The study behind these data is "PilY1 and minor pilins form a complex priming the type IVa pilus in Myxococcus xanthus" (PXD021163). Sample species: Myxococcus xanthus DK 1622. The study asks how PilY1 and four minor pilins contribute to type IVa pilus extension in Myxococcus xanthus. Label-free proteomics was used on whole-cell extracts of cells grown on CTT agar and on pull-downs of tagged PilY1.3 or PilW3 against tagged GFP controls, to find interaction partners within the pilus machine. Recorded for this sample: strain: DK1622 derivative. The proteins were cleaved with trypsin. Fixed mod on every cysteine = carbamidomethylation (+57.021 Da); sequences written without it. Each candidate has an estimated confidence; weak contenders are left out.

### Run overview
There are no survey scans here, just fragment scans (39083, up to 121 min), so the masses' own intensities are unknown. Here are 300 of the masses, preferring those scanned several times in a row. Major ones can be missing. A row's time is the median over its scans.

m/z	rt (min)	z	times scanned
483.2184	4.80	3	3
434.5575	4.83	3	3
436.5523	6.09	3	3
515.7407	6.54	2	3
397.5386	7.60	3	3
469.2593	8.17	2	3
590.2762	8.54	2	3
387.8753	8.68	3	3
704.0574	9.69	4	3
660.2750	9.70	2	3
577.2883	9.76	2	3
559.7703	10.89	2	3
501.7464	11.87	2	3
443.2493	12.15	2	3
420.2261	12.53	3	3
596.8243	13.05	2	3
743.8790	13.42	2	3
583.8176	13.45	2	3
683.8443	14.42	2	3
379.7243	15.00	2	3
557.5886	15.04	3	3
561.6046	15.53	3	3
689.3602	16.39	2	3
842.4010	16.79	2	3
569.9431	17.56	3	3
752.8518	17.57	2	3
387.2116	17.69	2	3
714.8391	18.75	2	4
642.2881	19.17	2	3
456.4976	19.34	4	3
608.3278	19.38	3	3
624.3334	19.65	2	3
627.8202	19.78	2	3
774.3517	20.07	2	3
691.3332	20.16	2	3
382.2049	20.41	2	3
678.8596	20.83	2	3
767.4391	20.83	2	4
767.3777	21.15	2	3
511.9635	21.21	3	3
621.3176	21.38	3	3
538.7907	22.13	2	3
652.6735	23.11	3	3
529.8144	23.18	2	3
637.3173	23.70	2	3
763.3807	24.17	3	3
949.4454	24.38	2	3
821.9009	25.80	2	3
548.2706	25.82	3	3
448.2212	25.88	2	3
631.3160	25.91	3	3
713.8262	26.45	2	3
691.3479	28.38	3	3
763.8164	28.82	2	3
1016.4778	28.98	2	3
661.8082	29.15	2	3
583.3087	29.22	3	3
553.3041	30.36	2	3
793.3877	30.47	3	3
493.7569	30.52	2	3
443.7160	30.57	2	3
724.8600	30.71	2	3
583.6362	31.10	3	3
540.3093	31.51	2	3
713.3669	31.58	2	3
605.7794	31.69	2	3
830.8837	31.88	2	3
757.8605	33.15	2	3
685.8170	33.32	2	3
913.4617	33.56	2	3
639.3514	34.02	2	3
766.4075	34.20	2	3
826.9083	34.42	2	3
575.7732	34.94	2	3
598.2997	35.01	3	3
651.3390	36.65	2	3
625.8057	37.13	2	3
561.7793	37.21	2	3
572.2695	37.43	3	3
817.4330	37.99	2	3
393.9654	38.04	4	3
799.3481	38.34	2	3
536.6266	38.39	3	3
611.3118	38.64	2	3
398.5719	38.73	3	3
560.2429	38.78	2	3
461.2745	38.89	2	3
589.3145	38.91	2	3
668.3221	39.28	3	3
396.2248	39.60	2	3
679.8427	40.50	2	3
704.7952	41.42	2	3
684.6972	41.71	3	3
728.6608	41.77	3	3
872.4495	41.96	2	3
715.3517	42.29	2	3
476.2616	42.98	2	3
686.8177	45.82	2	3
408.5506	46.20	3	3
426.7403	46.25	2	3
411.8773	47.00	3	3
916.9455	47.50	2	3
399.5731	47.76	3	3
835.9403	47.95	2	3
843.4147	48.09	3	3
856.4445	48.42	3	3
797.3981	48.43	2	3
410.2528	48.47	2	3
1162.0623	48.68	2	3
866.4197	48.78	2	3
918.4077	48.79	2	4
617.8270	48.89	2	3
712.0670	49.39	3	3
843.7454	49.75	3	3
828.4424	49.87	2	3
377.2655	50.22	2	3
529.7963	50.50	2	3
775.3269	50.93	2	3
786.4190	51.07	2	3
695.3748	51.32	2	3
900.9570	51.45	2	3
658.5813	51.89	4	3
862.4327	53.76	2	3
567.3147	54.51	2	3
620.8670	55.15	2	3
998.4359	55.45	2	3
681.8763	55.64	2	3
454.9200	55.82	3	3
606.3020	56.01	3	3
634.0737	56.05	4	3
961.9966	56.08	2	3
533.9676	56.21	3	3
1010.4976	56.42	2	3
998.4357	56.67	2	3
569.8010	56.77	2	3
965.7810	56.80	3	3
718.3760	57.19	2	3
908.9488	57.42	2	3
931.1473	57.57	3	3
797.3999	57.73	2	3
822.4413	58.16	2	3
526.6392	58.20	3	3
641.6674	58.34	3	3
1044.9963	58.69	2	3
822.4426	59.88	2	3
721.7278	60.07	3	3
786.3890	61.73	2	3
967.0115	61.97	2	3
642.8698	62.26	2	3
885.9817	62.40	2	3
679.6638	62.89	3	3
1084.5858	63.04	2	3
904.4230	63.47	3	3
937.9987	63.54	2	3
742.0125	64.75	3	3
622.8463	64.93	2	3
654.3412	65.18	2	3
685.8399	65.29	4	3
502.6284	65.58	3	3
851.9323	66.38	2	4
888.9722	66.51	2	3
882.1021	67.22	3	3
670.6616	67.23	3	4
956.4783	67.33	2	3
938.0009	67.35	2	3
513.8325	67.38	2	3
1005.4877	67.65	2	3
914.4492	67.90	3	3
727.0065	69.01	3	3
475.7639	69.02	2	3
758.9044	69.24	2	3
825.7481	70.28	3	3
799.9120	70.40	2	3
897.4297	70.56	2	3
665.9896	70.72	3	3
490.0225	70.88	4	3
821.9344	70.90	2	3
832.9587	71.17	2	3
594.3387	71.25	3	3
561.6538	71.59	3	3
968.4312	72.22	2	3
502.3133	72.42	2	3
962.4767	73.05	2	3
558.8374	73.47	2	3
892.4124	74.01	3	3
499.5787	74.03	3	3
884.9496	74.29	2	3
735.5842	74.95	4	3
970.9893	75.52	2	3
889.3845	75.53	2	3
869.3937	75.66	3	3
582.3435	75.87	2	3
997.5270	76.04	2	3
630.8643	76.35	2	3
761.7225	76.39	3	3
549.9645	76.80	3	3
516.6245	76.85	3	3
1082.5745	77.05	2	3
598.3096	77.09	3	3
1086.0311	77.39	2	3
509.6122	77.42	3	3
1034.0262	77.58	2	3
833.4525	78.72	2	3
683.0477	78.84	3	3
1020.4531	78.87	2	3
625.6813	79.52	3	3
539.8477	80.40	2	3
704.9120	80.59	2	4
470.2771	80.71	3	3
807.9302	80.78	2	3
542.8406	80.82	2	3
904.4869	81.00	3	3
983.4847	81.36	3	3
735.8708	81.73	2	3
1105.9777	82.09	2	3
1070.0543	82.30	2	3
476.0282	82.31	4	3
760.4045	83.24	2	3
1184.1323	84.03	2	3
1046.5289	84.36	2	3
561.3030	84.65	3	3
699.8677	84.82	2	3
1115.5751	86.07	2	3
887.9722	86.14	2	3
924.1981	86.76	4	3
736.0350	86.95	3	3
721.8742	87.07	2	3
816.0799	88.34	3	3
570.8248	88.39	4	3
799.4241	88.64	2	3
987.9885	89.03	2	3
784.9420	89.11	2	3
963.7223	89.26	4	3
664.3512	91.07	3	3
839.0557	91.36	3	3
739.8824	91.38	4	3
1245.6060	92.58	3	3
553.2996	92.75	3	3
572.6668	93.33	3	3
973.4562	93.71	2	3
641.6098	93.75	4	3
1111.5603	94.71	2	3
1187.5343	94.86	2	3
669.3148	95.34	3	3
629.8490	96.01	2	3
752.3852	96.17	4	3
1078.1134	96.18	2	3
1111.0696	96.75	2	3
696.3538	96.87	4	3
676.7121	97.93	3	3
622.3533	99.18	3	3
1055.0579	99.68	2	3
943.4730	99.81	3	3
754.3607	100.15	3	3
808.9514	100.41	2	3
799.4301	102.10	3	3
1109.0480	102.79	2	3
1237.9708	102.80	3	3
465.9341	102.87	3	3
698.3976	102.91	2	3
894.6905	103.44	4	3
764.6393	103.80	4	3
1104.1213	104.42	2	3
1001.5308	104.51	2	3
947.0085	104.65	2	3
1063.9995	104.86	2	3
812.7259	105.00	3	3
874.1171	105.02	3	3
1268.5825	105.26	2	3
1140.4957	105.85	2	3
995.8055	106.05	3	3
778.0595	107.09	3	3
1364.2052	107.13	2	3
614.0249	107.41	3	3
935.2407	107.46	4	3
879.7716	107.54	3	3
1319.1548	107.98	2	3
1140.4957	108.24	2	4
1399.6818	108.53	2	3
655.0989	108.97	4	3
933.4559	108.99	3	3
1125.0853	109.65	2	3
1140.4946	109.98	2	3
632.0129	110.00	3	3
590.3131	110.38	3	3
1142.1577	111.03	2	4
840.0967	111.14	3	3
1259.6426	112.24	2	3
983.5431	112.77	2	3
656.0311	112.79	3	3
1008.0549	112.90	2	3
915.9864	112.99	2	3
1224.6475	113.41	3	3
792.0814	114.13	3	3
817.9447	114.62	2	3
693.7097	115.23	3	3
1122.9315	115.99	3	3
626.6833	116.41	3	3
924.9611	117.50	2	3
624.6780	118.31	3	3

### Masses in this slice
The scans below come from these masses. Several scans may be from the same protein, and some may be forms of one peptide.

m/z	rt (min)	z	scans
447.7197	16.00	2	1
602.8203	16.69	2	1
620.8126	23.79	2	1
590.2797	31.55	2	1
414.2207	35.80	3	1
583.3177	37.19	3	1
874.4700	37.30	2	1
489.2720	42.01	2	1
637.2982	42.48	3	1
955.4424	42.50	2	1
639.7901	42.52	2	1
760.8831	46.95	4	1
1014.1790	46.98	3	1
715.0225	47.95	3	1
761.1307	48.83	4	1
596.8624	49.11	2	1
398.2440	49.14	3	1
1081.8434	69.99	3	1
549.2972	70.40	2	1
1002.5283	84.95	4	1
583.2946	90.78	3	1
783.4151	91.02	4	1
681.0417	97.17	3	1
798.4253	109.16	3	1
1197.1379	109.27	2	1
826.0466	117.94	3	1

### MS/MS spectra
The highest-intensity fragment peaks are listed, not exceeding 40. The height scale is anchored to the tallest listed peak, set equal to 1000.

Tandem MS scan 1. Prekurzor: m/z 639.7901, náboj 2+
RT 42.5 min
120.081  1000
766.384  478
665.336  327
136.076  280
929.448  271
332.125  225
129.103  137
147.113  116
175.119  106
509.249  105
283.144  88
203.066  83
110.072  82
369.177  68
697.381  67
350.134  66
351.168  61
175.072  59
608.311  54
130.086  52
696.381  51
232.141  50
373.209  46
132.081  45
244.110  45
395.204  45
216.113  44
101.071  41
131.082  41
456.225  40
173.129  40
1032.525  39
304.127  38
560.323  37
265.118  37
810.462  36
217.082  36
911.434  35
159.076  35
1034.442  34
Assignments:
- y1 +R, 175.119
- y2 +G, 232.141
- y3 +Y, 395.204
- y4 +N, 509.249
- y5 +V, 608.311
- y6 +G, 665.336
- y7 +T, 766.384
- y8 +Y, 929.448
- b2 +DS, 203.066
- b3 +F, 350.134
- y8-18, 911.434
- y8-18(2+), 456.225
- b3-18, 332.125
- a2, 175.072
- int(TG-28), 131.082
- int(TG), 159.076
- int(YT), 265.118
- Imm-F, 120.081
- Imm-Y, 136.076
Candidate: DSFYTGVNYGR
Posterior probability: 99%
From: HD domain protein (MXAN_5950, Q1CZT6)

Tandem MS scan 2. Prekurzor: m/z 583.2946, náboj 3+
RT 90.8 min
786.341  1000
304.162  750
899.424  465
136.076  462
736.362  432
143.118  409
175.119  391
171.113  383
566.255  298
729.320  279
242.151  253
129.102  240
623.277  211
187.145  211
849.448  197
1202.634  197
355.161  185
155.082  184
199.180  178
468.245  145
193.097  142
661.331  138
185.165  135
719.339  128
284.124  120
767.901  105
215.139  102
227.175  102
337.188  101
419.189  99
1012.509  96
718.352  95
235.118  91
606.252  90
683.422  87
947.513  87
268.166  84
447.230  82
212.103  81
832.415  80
Assignments:
- y1 +R, 175.119
- y2 +E, 304.162
- y3 +D, 419.189
- y4 +F, 566.255
- y5 +Y, 729.320
- y6 +G, 786.341
- y7 +I, 899.424
- y8 +I, 1012.509
- b2 +GP, 155.082
- b7, 623.277
- b8 +I, 736.362
- b9 +I, 849.448
- b7-17, 606.252
- b8-18, 718.352
- b8-17, 719.339
- b9-17, 832.415
- int(IG-28), 143.118
- int(IG), 171.113
- int(II-28), 199.180
- int(PN), 212.103
- int(II), 227.175
- int(PGE), 284.124
- int(PGEA), 355.161
- int(PGEAI), 468.245
- Imm-Y, 136.076
Candidate: GPNPGEAIIIGYFDER
Posterior probability: 99%
From: Ribosomal protein L11 methyltransferase (prmA, Q1DD74)

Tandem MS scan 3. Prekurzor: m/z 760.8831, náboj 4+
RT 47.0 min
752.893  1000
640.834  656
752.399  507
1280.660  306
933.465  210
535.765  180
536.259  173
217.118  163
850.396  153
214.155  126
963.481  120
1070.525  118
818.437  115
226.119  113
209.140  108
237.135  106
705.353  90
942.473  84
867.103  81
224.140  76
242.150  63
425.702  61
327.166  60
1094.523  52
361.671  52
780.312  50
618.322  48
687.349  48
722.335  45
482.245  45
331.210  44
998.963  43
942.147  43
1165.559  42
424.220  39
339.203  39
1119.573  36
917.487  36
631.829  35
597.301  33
Assignments:
- y2 +TP, 217.118
- b2 +HV, 237.135
- b5 +NGQ, 536.259
- b6 +W, 722.335
- b6(2+), 361.671
- b7 +Q, 850.396
- b7(2+), 425.702
- b8 +I, 963.481
- b8(2+), 482.245
- b9 +M, 1094.523
- b10 +A, 1165.559
- b24(3+), 867.103
- b26(3+) +PQ, 942.147
- y3-18, 327.166
- y4-18, 424.220
- a2, 209.140
Candidate: HVNGQWQIMAGQNTDVKPRPQAAAPQTP
Posterior probability: 90%
From: DUF4440 domain-containing protein (MXAN_4269, Q1D4H9)
Looks chimeric with: QLPLHDLSASEVGR/2 at m/z 761.41, with b2 242.150, y3 331.210, b3 339.203, y6 618.322, y7 705.353, y8 818.437, y9 933.465, y10 1070.525, y12 1280.660

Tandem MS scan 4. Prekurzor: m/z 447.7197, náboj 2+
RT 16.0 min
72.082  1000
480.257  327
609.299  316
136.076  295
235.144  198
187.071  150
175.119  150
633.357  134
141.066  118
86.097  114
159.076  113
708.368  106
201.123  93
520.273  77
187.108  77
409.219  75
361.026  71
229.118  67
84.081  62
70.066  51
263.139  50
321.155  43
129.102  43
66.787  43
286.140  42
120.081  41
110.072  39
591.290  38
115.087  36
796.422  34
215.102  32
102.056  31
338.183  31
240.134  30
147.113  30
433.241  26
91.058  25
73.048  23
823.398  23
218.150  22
Assignments:
- y1 +R, 175.119
- y2 +Y, 338.183
- y3 +A, 409.219
- y4 +A, 480.257
- y5 +E, 609.299
- y6 +V, 708.368
- y7 +D, 823.398
- b2 +AD, 187.071
- b3 +V, 286.140
- y2-17, 321.155
- y5-18, 591.290
- a2, 159.076
- int(DV-28), 187.108
- int(VE-28), 201.123
- int(DV), 215.102
- int(VE), 229.118
- Imm-V, 72.082
- Imm-E, 102.056
- Imm-Y, 136.076
Candidate: ADVEAAYR
Posterior probability: 99%
From: Ribosomal protein L11 methyltransferase (prmA, Q1DD74)
Looks chimeric with: VYLSGGTAK/2 at m/z 448.25, with y1 147.113, y2 218.150, b2 263.139, y5 433.241, b5 520.273, y7 633.357, y8 796.422

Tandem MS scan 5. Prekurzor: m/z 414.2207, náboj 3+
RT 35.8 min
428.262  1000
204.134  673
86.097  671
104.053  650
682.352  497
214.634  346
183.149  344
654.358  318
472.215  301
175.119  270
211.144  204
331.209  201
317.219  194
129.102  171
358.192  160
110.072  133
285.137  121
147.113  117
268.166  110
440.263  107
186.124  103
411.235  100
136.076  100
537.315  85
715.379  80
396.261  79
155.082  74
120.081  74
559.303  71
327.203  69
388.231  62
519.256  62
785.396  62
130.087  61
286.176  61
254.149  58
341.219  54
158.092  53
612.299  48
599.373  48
Assignments:
- y1 +R, 175.119
- y3 +GV, 331.209
- y4 +P, 428.262
- y4(2+), 214.634
- y5 +M, 559.303
- b4, 472.215
- b5(2+) +P, 285.137
- b6 +L, 682.352
- y1-17, 158.092
- y4-17, 411.235
- a6, 654.358
- int(PG), 155.082
- int(PL-28), 183.149
- int(PL), 211.144
- int(PGV), 254.149
- Imm-L/I, 86.097
- Imm-M, 104.053
Candidate: DREAPLMPGVR
Posterior probability: 99%
From: Ribosomal protein L11 methyltransferase (prmA, Q1DD74)

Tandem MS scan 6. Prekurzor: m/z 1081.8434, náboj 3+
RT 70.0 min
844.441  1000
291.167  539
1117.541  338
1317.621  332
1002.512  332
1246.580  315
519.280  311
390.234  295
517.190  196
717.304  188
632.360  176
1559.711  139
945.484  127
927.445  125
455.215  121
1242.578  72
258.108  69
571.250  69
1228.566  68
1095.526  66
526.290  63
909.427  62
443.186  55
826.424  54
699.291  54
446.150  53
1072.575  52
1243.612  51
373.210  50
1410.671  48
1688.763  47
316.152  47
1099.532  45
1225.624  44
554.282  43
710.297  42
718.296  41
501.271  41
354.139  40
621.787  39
Assignments:
- y3 +SGK, 291.167
- y4 +V, 390.234
- y5 +E, 519.280
- y6 +I, 632.360
- y8 +PD, 844.441
- y9 +T, 945.484
- y10 +G, 1002.512
- y11 +N[+0.9840], 1117.541
- y12 +E, 1246.580
- y13 +A, 1317.621
- y15 +NQ, 1559.711
- y16 +E, 1688.763
- b4, 373.210
- b7 +DND, 717.304
- b9 +PI, 927.445
- b12 +SVE, 1242.578
- y5-18, 501.271
- y8-18, 826.424
- y11-18, 1099.532
- y12-18, 1228.566
- b7-18, 699.291
- b9-18, 909.427
- b11-18, 1095.526
- int(QE), 258.108
- int(SVE), 316.152
- int(AQEN), 443.186
- int(TDND), 446.150
- int(PDIE), 455.215
- int(PISVE), 526.290
- int(PDIEV), 554.282
Candidate: TVATDNDPISVELAQENQAEN[+0.9840]GTPDIEVSGK with an M+1 precursor
Posterior probability: 90%
From: Ribosomal protein L11 methyltransferase (prmA, Q1DD74)

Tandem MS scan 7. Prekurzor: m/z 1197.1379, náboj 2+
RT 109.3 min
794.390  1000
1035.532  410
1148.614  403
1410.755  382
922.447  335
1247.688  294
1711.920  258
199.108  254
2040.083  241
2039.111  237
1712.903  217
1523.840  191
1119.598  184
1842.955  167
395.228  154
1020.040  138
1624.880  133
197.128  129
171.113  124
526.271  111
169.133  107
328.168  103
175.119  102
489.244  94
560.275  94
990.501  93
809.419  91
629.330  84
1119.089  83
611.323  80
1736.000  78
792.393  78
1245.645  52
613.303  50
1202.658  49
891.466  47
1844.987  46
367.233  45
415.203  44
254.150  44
Assignments:
- y1 +R, 175.119
- y4 +QGE, 489.244
- y5 +A, 560.275
- y7 +PH, 794.390
- y8 +Q, 922.447
- y9 +L, 1035.532
- y10 +L, 1148.614
- y11 +V, 1247.688
- y12 +Y, 1410.755
- y13 +L, 1523.840
- y14 +T, 1624.880
- y15 +S, 1711.920
- y16 +M, 1842.955
- y18(2+) +PV, 1020.040
- y20(2+) +PT, 1119.089
- b3 +GVP, 254.150
- b12, 1245.645
- int(VP-28), 169.133
- int(PT-28), 171.113
- int(VP), 197.128
- int(PT), 199.108
- int(PVM), 328.168
- int(VPTP), 395.228
- int(PVMS), 415.203
- int(PTPVM), 526.271
- int(PTPVMS), 613.303
- int(PVMSTL), 629.330
- y20(2+) 13C, 1119.598
Candidate: GVPTPVMSTLYVLLQPHAQGER
Posterior probability: 99%
From: 2-dehydropantoate 2-reductase (panE, Q1D7P9)

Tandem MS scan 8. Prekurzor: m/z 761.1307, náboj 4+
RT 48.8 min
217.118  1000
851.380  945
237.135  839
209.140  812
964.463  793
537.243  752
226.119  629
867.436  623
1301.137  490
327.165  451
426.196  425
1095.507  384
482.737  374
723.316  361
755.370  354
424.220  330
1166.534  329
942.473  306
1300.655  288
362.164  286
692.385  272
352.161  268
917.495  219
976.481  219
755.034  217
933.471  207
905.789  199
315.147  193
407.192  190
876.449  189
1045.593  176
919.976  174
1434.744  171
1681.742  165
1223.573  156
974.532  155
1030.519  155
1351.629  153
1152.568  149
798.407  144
Compared with scan 3, the neutral mass is about 0.99 Da heavier. Shared peaks include that scan's b2 and y2. Moved by the same mass, divided by the ion's charge: that scan's b5 to 537.243, b6 to 723.316, b6(2+) to 362.164, b7 to 851.380, b7(2+) to 426.196.
Assignments:
- y2 +TP, 217.118
- b2 +HV, 237.135
- b3 +N[+0.9840], 352.161
- b5 +GQ, 537.243
- b6 +W, 723.316
- b6(2+), 362.164
- b7 +Q, 851.380
- b7(2+), 426.196
- b8 +I, 964.463
- b8(2+), 482.737
- b9 +M, 1095.507
- b10 +A, 1166.534
- b11 +G, 1223.573
- b12 +Q, 1351.629
- b15 +NTD, 1681.742
- b24(2+), 1300.655
- b24(3+), 867.436
- b26(3+) +PQ, 942.473
- y3-18, 327.165
- y4-18, 424.220
- y20-18(2+), 1030.519
- a2, 209.140
- int(PQ), 226.119
- int(QW), 315.147
Candidate: HVN[+0.9840]GQWQIMAGQNTDVKPRPQAAAPQTP
Posterior probability: 90%
From: DUF4440 domain-containing protein (MXAN_4269, Q1D4H9)

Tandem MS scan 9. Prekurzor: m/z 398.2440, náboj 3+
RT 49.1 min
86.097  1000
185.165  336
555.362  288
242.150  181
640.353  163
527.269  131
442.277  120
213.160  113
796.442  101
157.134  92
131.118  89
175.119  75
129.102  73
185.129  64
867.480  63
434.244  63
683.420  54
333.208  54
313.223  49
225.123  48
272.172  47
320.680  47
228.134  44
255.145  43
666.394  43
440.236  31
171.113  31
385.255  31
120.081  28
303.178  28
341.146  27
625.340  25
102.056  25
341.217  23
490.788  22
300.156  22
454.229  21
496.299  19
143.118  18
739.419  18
Assignments:
- y1 +R, 175.119
- y2 +Q, 303.178
- y3 +H, 440.236
- y4 +S, 527.269
- y5 +L, 640.353
- y5(2+), 320.680
- y6 +V, 739.419
- y7 +G, 796.442
- y8 +A, 867.480
- y8(2+), 434.244
- y9(2+) +L, 490.788
- b2 +LV, 213.160
- a2, 185.165
- int(AGV), 228.134
- int(VLAG), 341.217
- Imm-L/I, 86.097
Candidate: LVLAGVLSHQR
Posterior probability: 99%
From: Ribosomal protein L11 methyltransferase (prmA, Q1DD74)
Looks chimeric with: LAGGIPLR/2 at m/z 398.76, with b2 185.129, b3 242.150, y3 385.255, y5 555.362, y7 683.420

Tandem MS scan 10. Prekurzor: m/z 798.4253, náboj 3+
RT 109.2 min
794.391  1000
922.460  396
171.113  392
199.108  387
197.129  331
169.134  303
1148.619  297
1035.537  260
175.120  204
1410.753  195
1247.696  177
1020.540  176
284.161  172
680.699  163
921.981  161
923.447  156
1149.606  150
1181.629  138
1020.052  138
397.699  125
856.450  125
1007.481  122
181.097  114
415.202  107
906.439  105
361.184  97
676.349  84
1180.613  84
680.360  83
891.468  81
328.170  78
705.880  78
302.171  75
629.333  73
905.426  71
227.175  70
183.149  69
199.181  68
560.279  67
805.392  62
The same neutral mass as scan 7, in a different charge state and at about the same time. Shared peaks include that scan's y5, y7, y8, y9, y10, y11, y12 and y18(2+).
Assignments:
- y1 +R, 175.120
- y3 +GE, 361.184
- y3(2+), 181.097
- y5 +AQ, 560.279
- y7 +PH, 794.391
- y7(2+), 397.699
- y8 +Q, 922.460
- y9 +L, 1035.537
- y10 +L, 1148.619
- y11 +V, 1247.696
- y12 +Y, 1410.753
- y12(2+), 705.880
- y16(2+), 921.981
- y18(2+) +PV, 1020.052
- y8-17, 905.426
- int(VP-28), 169.134
- int(PT-28), 171.113
- int(VP), 197.129
- int(PT), 199.108
- int(LL-28), 199.181
- int(LL), 227.175
- int(STL-18), 284.161
- int(STL), 302.171
- int(PVM), 328.170
- int(PVMS), 415.202
- int(PVMSTL), 629.333
Candidate: GVPTPVMSTLYVLLQPHAQGER
Posterior probability: 99%
From: 2-dehydropantoate 2-reductase (panE, Q1D7P9)

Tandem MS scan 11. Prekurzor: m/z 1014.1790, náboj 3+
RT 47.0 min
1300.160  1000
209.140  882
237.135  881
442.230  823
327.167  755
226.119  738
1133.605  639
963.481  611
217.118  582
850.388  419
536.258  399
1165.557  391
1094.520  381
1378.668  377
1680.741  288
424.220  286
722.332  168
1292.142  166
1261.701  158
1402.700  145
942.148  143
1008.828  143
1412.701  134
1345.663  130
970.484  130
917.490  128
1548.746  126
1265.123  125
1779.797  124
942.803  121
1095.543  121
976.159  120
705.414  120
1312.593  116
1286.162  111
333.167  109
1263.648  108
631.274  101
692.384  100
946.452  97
The same neutral mass as scan 3, in a different charge state and at about the same time. The peaks in common include that scan's b2, b5, b6, b7, b8, b9, b10 and y2.
Assignments:
- y2 +TP, 217.118
- y4 +PQ, 442.230
- y11, 1133.605
- y12 +K, 1261.701
- y26(2+), 1402.700
- b2 +HV, 237.135
- b5 +NGQ, 536.258
- b6 +W, 722.332
- b7 +Q, 850.388
- b8 +I, 963.481
- b9 +M, 1094.520
- b10 +A, 1165.557
- b15, 1680.741
- b24(2+), 1300.160
- b26(2+) +PQ, 1412.701
- y3-18, 327.167
- y4-18, 424.220
- b3-18, 333.167
- b8-17, 946.452
- a2, 209.140
- int(PQ), 226.119
Candidate: HVNGQWQIMAGQNTDVKPRPQAAAPQTP
Posterior probability: 90%
From: DUF4440 domain-containing protein (MXAN_4269, Q1D4H9)

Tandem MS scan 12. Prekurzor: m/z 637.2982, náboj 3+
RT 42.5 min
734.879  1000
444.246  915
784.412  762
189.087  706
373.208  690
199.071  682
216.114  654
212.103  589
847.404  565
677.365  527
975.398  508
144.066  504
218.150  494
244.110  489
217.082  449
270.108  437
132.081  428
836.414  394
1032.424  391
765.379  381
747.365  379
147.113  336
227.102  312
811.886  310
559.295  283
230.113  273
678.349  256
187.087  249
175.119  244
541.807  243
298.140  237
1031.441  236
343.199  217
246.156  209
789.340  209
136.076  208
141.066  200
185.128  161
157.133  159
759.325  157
Assignments:
- y1 +K, 147.113
- y2 +A, 218.150
- y4 +PE, 444.246
- y6 +SF, 678.349
- y7 +S, 765.379
- y8 +A, 836.414
- y14(2+), 747.365
- y15(2+) +E, 811.886
- y16(2+) +A, 847.404
- b2 +DT, 217.082
- b9, 975.398
- b2-18, 199.071
- b3-18, 270.108
- a2, 189.087
- int(PE), 227.102
- int(PEA), 298.140
Candidate: DTAESARDEVASSFPEAK
Posterior probability: 99%
From: Ribosomal protein L11 methyltransferase (prmA, Q1DD74)

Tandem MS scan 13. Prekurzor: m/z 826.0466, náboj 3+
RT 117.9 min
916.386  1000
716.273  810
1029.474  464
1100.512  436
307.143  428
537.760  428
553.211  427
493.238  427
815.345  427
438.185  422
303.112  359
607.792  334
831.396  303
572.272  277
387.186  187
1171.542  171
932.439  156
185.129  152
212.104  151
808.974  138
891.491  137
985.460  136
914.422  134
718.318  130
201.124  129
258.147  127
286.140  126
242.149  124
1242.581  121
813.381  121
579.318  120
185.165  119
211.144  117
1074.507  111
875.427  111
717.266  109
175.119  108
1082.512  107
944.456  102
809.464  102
Assignments:
- y2 +CK, 307.143
- y3 +M, 438.185
- y4 +D, 553.211
- y5 +Y, 716.273
- y6 +V, 815.345
- y7 +T, 916.386
- y8 +L, 1029.474
- y9 +A, 1100.512
- y10 +A, 1171.542
- y11 +A, 1242.581
- b3 +TGV, 258.147
- b4 +E, 387.186
- b7 +MEA, 718.318
- b8 +L, 831.396
- b9 +T, 932.439
- b11 +AA, 1074.507
- y9-18, 1082.512
- b8-18, 813.381
- b9-18, 914.422
- b10-18, 985.460
- int(AL), 185.129
- int(TV), 201.124
- int(GVE), 286.140
- int(AAC), 303.112
Candidate: TGVEMEALTAACAAALTVYDMCK
Posterior probability: 99%
From: Molybdenum cofactor biosynthesis protein C (moaC, Q1DAX9)

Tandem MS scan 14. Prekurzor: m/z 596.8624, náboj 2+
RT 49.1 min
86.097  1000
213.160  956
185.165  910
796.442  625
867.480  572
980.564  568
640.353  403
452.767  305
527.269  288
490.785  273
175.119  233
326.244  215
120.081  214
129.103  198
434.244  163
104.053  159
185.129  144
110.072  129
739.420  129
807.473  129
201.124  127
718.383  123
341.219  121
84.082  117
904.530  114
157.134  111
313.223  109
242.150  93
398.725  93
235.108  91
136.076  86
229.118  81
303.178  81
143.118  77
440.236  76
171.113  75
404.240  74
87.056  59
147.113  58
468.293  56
Same neutral mass as scan 9, at another charge and at about the same time. Recurring here: that scan's y3, y4, y5, y6, y7, y8, y8(2+) and y9(2+).
Assignments:
- y1 +R, 175.119
- y2 +Q, 303.178
- y3 +H, 440.236
- y4 +S, 527.269
- y5 +L, 640.353
- y6 +V, 739.420
- y7 +G, 796.442
- y7(2+), 398.725
- y8 +A, 867.480
- y8(2+), 434.244
- y9 +L, 980.564
- y9(2+), 490.785
- b2 +LV, 213.160
- b3 +L, 326.244
- a2, 185.165
- int(LA-28), 157.134
- int(LA), 185.129
- int(LS), 201.124
- int(LAG), 242.150
- int(VLAG), 341.219
- Imm-L/I, 86.097
- Imm-H, 110.072
Candidate: LVLAGVLSHQR
Posterior probability: 99%
From: Ribosomal protein L11 methyltransferase (prmA, Q1DD74)

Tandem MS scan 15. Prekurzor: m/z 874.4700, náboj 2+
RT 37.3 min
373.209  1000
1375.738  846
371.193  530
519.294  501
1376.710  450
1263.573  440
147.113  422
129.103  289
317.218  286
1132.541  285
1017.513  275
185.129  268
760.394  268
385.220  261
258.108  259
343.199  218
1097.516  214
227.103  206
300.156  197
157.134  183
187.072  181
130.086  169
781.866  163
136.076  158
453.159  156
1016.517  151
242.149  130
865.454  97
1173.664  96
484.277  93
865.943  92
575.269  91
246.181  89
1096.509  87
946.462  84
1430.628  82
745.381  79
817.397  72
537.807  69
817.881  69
Assignments:
- y1 +K, 147.113
- y3 +PE, 373.209
- y5 +SD, 575.269
- y7 +AV, 745.381
- b3 +IRD, 385.220
- b10(2+), 537.807
- b13 +VSD, 1375.738
- y1-18, 129.103
- y1-17, 130.086
- int(GTIA), 343.199
Candidate: IRDPIHGTIAVSDPEK
Posterior probability: 90%
From: HD domain protein (MXAN_5950, Q1CZT6)

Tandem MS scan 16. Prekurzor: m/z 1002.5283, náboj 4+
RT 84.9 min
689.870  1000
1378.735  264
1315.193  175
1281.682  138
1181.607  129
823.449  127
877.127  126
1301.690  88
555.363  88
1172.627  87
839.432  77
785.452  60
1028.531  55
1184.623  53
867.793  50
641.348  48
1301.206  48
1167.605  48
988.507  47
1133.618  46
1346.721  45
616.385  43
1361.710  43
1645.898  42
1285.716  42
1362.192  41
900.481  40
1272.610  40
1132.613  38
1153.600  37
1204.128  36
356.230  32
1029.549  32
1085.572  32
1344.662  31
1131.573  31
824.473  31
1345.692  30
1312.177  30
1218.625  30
Assignments:
- y5, 555.363
- y7 +TE, 785.452
- y8 +D, 900.481
- y9 +Q, 1028.531
- y11 +GV, 1184.623
- y12 +P, 1281.682
- y12(2+), 641.348
- y13 +P, 1378.735
- y13(2+), 689.870
- y16 +PGL, 1645.898
- y16(2+), 823.449
- y22(2+), 1153.600
- y23(2+) +T, 1204.128
- b3 +KVQ, 356.230
- b5 +FI, 616.385
- b8 +QED, 988.507
- b10 +LA, 1172.627
- b11 +I, 1285.716
- b21(2+), 1181.607
- b23(3+) +PG, 839.432
- b24(2+) +L, 1315.193
- b24(3+), 877.127
- y11-17, 1167.605
Candidate: KVQFIQEDLAIVDTTHEVTGHPGLPPGVQDTEPGLLR
Posterior probability: 90%
From: DUF4440 domain-containing protein (MXAN_4269, Q1D4H9)

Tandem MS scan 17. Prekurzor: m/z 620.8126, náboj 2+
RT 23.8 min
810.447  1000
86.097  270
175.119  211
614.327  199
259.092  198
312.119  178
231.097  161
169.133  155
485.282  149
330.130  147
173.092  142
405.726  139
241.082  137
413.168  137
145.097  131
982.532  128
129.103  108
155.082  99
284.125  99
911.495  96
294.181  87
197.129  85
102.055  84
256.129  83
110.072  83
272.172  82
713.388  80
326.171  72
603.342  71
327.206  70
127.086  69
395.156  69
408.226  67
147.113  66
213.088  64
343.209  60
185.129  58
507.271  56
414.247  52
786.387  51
Assignments:
- y1 +R, 175.119
- y2 +P, 272.172
- y3 +A, 343.209
- y4 +A, 414.247
- y5 +A, 485.282
- y6 +E, 614.327
- y7 +V, 713.388
- y8 +P, 810.447
- y8(2+), 405.726
- y9 +T, 911.495
- y10 +A, 982.532
- b2 +EE, 259.092
- b3 +A, 330.130
- b2-18, 241.082
- b3-18, 312.119
- b4-18, 413.168
- a1, 102.055
- a2, 231.097
- int(AT-28), 145.097
- int(AT-18), 155.082
- int(PV-28), 169.133
- int(AT), 173.092
- int(PV), 197.129
- int(PVE), 326.171
Candidate: EEATPVEAAAPR
Posterior probability: 99%
From: Molybdenum cofactor biosynthesis protein C (moaC, Q1DAX9)

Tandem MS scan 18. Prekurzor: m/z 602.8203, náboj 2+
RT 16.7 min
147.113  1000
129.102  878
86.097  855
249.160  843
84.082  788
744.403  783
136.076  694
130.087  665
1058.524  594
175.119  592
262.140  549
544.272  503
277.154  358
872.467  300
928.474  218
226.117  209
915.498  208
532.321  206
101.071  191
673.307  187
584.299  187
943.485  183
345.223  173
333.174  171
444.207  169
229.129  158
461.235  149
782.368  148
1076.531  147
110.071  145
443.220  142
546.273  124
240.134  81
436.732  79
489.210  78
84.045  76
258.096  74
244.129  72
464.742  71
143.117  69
Assignments:
- y1 +K, 147.113
- y2 +D, 262.140
- y3 +A, 333.174
- y4 +Q, 461.235
- y6 +PD, 673.307
- y8 +VR, 928.474
- y8(2+), 464.742
- y9(2+) +Y, 546.273
- b2 +LY, 277.154
- b4 +VR, 532.321
- b6 +PD, 744.403
- b7 +Q, 872.467
- b7(2+), 436.732
- b8 +A, 943.485
- b9 +D, 1058.524
- y1-18, 129.102
- y1-17, 130.087
- y2-18, 244.129
- y4-18, 443.220
- y4-17, 444.207
- a2, 249.160
- a8, 915.498
- Imm-Q-17, 84.045
- Imm-K-17, 84.082
- Imm-L/I, 86.097
- Imm-Q, 101.071
- Imm-Y, 136.076
Candidate: LYVRPDQADK
Posterior probability: 99%
From: HD domain protein (MXAN_5950, Q1CZT6)

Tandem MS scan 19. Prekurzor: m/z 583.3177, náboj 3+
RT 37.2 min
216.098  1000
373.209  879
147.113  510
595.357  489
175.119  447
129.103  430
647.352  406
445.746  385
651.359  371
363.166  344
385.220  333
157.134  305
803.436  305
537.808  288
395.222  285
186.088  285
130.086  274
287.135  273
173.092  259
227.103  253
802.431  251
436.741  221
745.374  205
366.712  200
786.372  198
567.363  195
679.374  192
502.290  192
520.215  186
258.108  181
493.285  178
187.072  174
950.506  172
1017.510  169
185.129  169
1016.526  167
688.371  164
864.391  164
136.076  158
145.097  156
The same neutral mass as scan 15, in a different charge state and at about the same time. The peaks in common include scan 15's b3, b10(2+), y1, y3 and y7.
Assignments:
- y1 +K, 147.113
- y3 +PE, 373.209
- y7, 745.374
- y10 +GTI, 1016.526
- b3 +IRD, 385.220
- b5 +PI, 595.357
- b6(2+) +H, 366.712
- b7(2+) +G, 395.222
- b8(2+) +T, 445.746
- b9(2+) +I, 502.290
- b10(2+) +A, 537.808
- b13(2+) +VSD, 688.371
- y1-18, 129.103
- y1-17, 130.086
- b8-18(2+), 436.741
- b9-18(2+), 493.285
- a5, 567.363
- int(IA-28), 157.134
- int(IA), 185.129
- int(PE), 227.103
Candidate: IRDPIHGTIAVSDPEK
Posterior probability: 99%
From: HD domain protein (MXAN_5950, Q1CZT6)

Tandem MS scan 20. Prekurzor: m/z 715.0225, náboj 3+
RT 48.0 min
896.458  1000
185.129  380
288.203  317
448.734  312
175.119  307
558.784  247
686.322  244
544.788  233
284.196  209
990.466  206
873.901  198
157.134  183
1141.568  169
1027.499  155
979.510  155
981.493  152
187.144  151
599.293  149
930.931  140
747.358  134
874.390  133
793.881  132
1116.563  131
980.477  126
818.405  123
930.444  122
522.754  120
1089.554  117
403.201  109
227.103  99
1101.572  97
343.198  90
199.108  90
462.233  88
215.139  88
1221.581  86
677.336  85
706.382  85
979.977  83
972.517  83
Assignments:
- y1 +R, 175.119
- y4 +ASE, 462.233
- y5 +H, 599.293
- y6 +S, 686.322
- y8 +PL, 896.458
- y8(2+), 448.734
- y9 +M, 1027.499
- y11 +GH, 1221.581
- y14(2+) +HDL, 793.881
- y15(2+) +C, 873.901
- y16(2+) +L, 930.444
- y17(2+) +V, 979.977
- b2 +LA, 185.129
- b3 +V, 284.196
- b9, 979.510
- b10 +H, 1116.563
- b10(2+), 558.784
- a2, 157.134
- y17(2+) 13C, 980.477
Candidate: LAVLCHDLGHMPLSHASER
Posterior probability: 99%
From: HD domain protein (MXAN_5950, Q1CZT6)

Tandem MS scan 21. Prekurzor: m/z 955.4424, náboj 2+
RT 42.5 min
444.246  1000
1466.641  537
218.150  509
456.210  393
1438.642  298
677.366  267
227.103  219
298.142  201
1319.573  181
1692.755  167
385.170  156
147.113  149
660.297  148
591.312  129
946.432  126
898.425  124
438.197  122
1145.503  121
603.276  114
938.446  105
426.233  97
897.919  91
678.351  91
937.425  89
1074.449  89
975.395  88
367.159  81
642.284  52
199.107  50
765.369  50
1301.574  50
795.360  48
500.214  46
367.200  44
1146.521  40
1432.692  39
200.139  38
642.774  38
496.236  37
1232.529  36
The same neutral mass as scan 12, in a different charge state and at about the same time. Shared peaks include that scan's b9, y1, y2, y4, y6 and y7.
Assignments:
- y1 +K, 147.113
- y2 +A, 218.150
- y4 +PE, 444.246
- y5 +F, 591.312
- y6 +S, 678.351
- y7 +S, 765.369
- y17(2+), 897.919
- b9, 975.395
- b10 +V, 1074.449
- b11 +A, 1145.503
- b12 +S, 1232.529
- b13 +S, 1319.573
- b13(2+), 660.297
- b14 +F, 1466.641
- b16 +PE, 1692.755
- y2-18, 200.139
- y4-18, 426.233
- b13-18, 1301.574
- a14, 1438.642
- precursor-18(2+), 946.432
- int(PE-28), 199.107
- int(PE), 227.103
- int(PEA), 298.142
- y17(2+) 13C, 898.425
Candidate: DTAESARDEVASSFPEAK
Posterior probability: 99%
From: Ribosomal protein L11 methyltransferase (prmA, Q1DD74)

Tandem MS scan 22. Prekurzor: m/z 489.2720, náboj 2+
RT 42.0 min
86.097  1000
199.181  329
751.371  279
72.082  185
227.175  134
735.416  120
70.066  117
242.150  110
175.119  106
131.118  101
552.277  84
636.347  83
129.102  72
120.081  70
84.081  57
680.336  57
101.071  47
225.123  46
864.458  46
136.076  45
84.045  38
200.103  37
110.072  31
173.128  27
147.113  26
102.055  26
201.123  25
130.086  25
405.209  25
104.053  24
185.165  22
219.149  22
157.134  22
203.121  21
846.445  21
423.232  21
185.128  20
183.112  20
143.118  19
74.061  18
Assignments:
- y1 +R, 175.119
- y3 +TE, 405.209
- y4 +F, 552.277
- y5 +Q, 680.336
- y6 +A, 751.371
- y7 +L, 864.458
- b2 +LL, 227.175
- y7-18, 846.445
- a2, 199.181
- int(LA-28), 157.134
- int(LA), 185.128
- int(AQ), 200.103
- Imm-T, 74.061
- Imm-E-18, 84.045
- Imm-L/I, 86.097
- Imm-Q, 101.071
- Imm-E, 102.055
- Imm-F, 120.081
Candidate: LLAQFTER
Posterior probability: 90%
From: HD domain protein (MXAN_5950, Q1CZT6)

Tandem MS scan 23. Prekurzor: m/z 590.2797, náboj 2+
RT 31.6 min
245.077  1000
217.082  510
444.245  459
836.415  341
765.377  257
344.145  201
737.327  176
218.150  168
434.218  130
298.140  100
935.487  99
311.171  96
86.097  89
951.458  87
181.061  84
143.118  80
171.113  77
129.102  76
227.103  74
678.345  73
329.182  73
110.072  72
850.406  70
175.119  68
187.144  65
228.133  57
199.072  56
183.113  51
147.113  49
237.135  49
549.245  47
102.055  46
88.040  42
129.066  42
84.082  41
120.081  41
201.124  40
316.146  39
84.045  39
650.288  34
Compared with scan 21, the neutral mass is about 730.33 Da lighter. The peaks in common include scan 21's y1, y2, y4, y6 and y7. Shifted by that mass: that scan's b9 to 245.077 (b2 here).
Assignments:
- y1 +K, 147.113
- y2 +A, 218.150
- y4 +PE, 444.245
- y6 +SF, 678.345
- y7 +S, 765.377
- y8 +A, 836.415
- y9 +V, 935.487
- b2 +DE, 245.077
- b3 +V, 344.145
- y1-18, 129.102
- y2-17, 201.124
- y3-18, 329.182
- a1, 88.040
- a2, 217.082
- int(VA-28), 143.118
- int(VA), 171.113
- int(PE), 227.103
- int(PEA), 298.140
- Imm-E-18, 84.045
- Imm-K-17, 84.082
- Imm-E, 102.055
- Imm-F, 120.081
Candidate: DEVASSFPEAK
Posterior probability: 99%
From: Ribosomal protein L11 methyltransferase (prmA, Q1DD74)

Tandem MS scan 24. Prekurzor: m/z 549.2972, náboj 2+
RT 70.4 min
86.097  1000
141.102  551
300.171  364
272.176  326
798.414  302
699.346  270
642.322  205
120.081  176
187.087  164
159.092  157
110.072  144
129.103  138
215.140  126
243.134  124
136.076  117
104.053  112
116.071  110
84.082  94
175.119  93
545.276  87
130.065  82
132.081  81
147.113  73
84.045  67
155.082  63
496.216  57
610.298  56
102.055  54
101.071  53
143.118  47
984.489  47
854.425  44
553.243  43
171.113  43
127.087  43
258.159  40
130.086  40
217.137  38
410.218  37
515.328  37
Assignments:
- y1 +K, 147.113
- y4 +PWD, 545.276
- y5 +P, 642.322
- y6 +G, 699.346
- y7 +V, 798.414
- y8 +W, 984.489
- b2 +LW, 300.171
- y1-18, 129.103
- y1-17, 130.086
- a2, 272.176
- int(GP-28), 127.087
- int(GP), 155.082
- int(PPWD), 496.216
- Imm-K-17, 84.082
- Imm-L/I, 86.097
- Imm-W, 159.092
Candidate: LWVGPPWDK
Posterior probability: 90%
From: Ribosomal protein L11 methyltransferase (prmA, Q1DD74)

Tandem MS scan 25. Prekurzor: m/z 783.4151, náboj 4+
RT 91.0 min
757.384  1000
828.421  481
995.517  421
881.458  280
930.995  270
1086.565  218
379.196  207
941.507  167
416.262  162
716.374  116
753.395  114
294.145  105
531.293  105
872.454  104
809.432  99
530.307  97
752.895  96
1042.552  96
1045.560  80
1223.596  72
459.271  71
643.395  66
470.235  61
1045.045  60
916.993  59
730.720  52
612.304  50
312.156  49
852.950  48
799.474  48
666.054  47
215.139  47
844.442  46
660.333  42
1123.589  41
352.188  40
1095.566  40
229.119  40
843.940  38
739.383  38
Assignments:
- y4, 416.262
- y5 +D, 531.293
- y6 +E, 660.333
- y7 +P, 757.384
- y7(2+), 379.196
- y8 +A, 828.421
- y9 +L, 941.507
- y10 +T, 1042.552
- b4, 470.235
- b6 +FV, 716.374
- b10, 1223.596
- b10(2+), 612.304
- b13(2+) +PIA, 752.895
- b14(2+) +L, 809.432
- b15(2+) +S, 852.950
- b16(2+) +G, 881.458
- b17(2+) +V, 930.995
- b18(2+) +E, 995.517
- b19(2+) +V, 1045.045
- b20(2+) +T, 1095.566
- b20(3+), 730.720
- y7-18, 739.383
- b15-18(2+), 843.940
- b15-17(2+), 844.442
- b16-18(2+), 872.454
- b20-18(2+), 1086.565
- int(TL), 215.139
- int(VE), 229.119
- b13(2+) 13C, 753.395
Candidate: RTPDFVPLCHPIALSGVEVTLAPEDAGLR
Posterior probability: 99%
From: Molybdenum cofactor biosynthesis protein C (moaC, Q1DAX9)

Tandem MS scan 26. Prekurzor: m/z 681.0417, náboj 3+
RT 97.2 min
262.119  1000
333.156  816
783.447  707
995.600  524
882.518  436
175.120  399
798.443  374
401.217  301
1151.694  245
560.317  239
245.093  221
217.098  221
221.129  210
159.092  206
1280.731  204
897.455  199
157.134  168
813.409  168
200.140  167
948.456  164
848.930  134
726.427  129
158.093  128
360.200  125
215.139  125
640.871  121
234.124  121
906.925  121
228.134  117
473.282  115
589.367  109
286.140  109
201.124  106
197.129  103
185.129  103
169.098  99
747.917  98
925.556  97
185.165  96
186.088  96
Assignments:
- y1 +R, 175.120
- y5, 589.367
- y6 +H, 726.427
- y7 +G, 783.447
- y8 +V, 882.518
- y9 +L, 995.600
- y11 +GV, 1151.694
- y12 +E, 1280.731
- y12(2+), 640.871
- y14(2+) +DV, 747.917
- y15(2+) +T, 798.443
- b2 +FN, 262.119
- b3 +A, 333.156
- y1-17, 158.093
- b2-17, 245.093
- a2, 234.124
- int(AI-28), 157.134
- int(AI), 185.129
- int(NA), 186.088
- int(IT-18), 197.129
- int(IT), 215.139
- int(VEG), 286.140
Candidate: FNAITDVEGVLVGHSTLIR
Posterior probability: 99%
From: D-aminopeptidase (dmpA, Q1D4Z9)

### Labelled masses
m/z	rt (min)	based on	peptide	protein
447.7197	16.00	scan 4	ADVEAAYR	prmA
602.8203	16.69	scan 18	LYVRPDQADK	HD domain protein (Q1CZT6)
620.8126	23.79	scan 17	EEATPVEAAAPR	moaC
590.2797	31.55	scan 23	DEVASSFPEAK	prmA
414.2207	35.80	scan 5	DREAPLMPGVR	prmA
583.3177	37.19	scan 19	IRDPIHGTIAVSDPEK	HD domain protein (Q1CZT6)
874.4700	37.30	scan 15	IRDPIHGTIAVSDPEK	HD domain protein (Q1CZT6)
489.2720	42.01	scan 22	LLAQFTER	HD domain protein (Q1CZT6)
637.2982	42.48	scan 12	DTAESARDEVASSFPEAK	prmA
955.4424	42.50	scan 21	DTAESARDEVASSFPEAK	prmA
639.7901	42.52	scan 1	DSFYTGVNYGR	HD domain protein (Q1CZT6)
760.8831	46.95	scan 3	HVNGQWQIMAGQNTDVKPRPQAAAPQTP	DUF4440 domain-containing protein (Q1D4H9)
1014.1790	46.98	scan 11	HVNGQWQIMAGQNTDVKPRPQAAAPQTP	DUF4440 domain-containing protein (Q1D4H9)
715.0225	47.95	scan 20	LAVLCHDLGHMPLSHASER	HD domain protein (Q1CZT6)
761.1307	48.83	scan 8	HVN[+0.9840]GQWQIMAGQNTDVKPRPQAAAPQTP	DUF4440 domain-containing protein (Q1D4H9)
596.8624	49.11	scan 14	LVLAGVLSHQR	prmA
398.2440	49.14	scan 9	LVLAGVLSHQR	prmA
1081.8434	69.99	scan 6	TVATDNDPISVELAQENQAEN[+0.9840]GTPDIEVSGK with an M+1 precursor	prmA
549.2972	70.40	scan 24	LWVGPPWDK	prmA
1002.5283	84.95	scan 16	KVQFIQEDLAIVDTTHEVTGHPGLPPGVQDTEPGLLR	DUF4440 domain-containing protein (Q1D4H9)
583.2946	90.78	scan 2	GPNPGEAIIIGYFDER	prmA
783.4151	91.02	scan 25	RTPDFVPLCHPIALSGVEVTLAPEDAGLR	moaC
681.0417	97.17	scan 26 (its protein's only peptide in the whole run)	FNAITDVEGVLVGHSTLIR	dmpA (rests on one peptide)
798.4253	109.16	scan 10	GVPTPVMSTLYVLLQPHAQGER	panE
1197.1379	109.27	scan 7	GVPTPVMSTLYVLLQPHAQGER	panE
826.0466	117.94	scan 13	TGVEMEALTAACAAALTVYDMCK	moaC

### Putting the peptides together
- Scans 1, 15, 18, 19, 20 and 22: 5 peptides of HD domain protein (MXAN_5950, Q1CZT6). These scans cover residues 3-18, 87-105, 206-216, 325-332 and 407-416 of its 431 residues.
- Scans 2, 4, 5, 6, 9, 12, 14, 21, 23 and 24: 8 peptides of Ribosomal protein L11 methyltransferase (prmA, Q1DD74). These scans cover residues 36-80, 107-115, 182-212 and 248-266 of its 288 residues.
- Scans 3, 8, 11 and 16: 2 peptides of DUF4440 domain-containing protein (MXAN_4269, Q1D4H9). These scans cover residues 99-135 and 144-171 of its 171 residues.
- Scans 13, 17 and 25: 3 peptides of Molybdenum cofactor biosynthesis protein C (moaC, Q1DAX9). These scans cover residues 56-84, 95-117 and 144-155 of its 164 residues.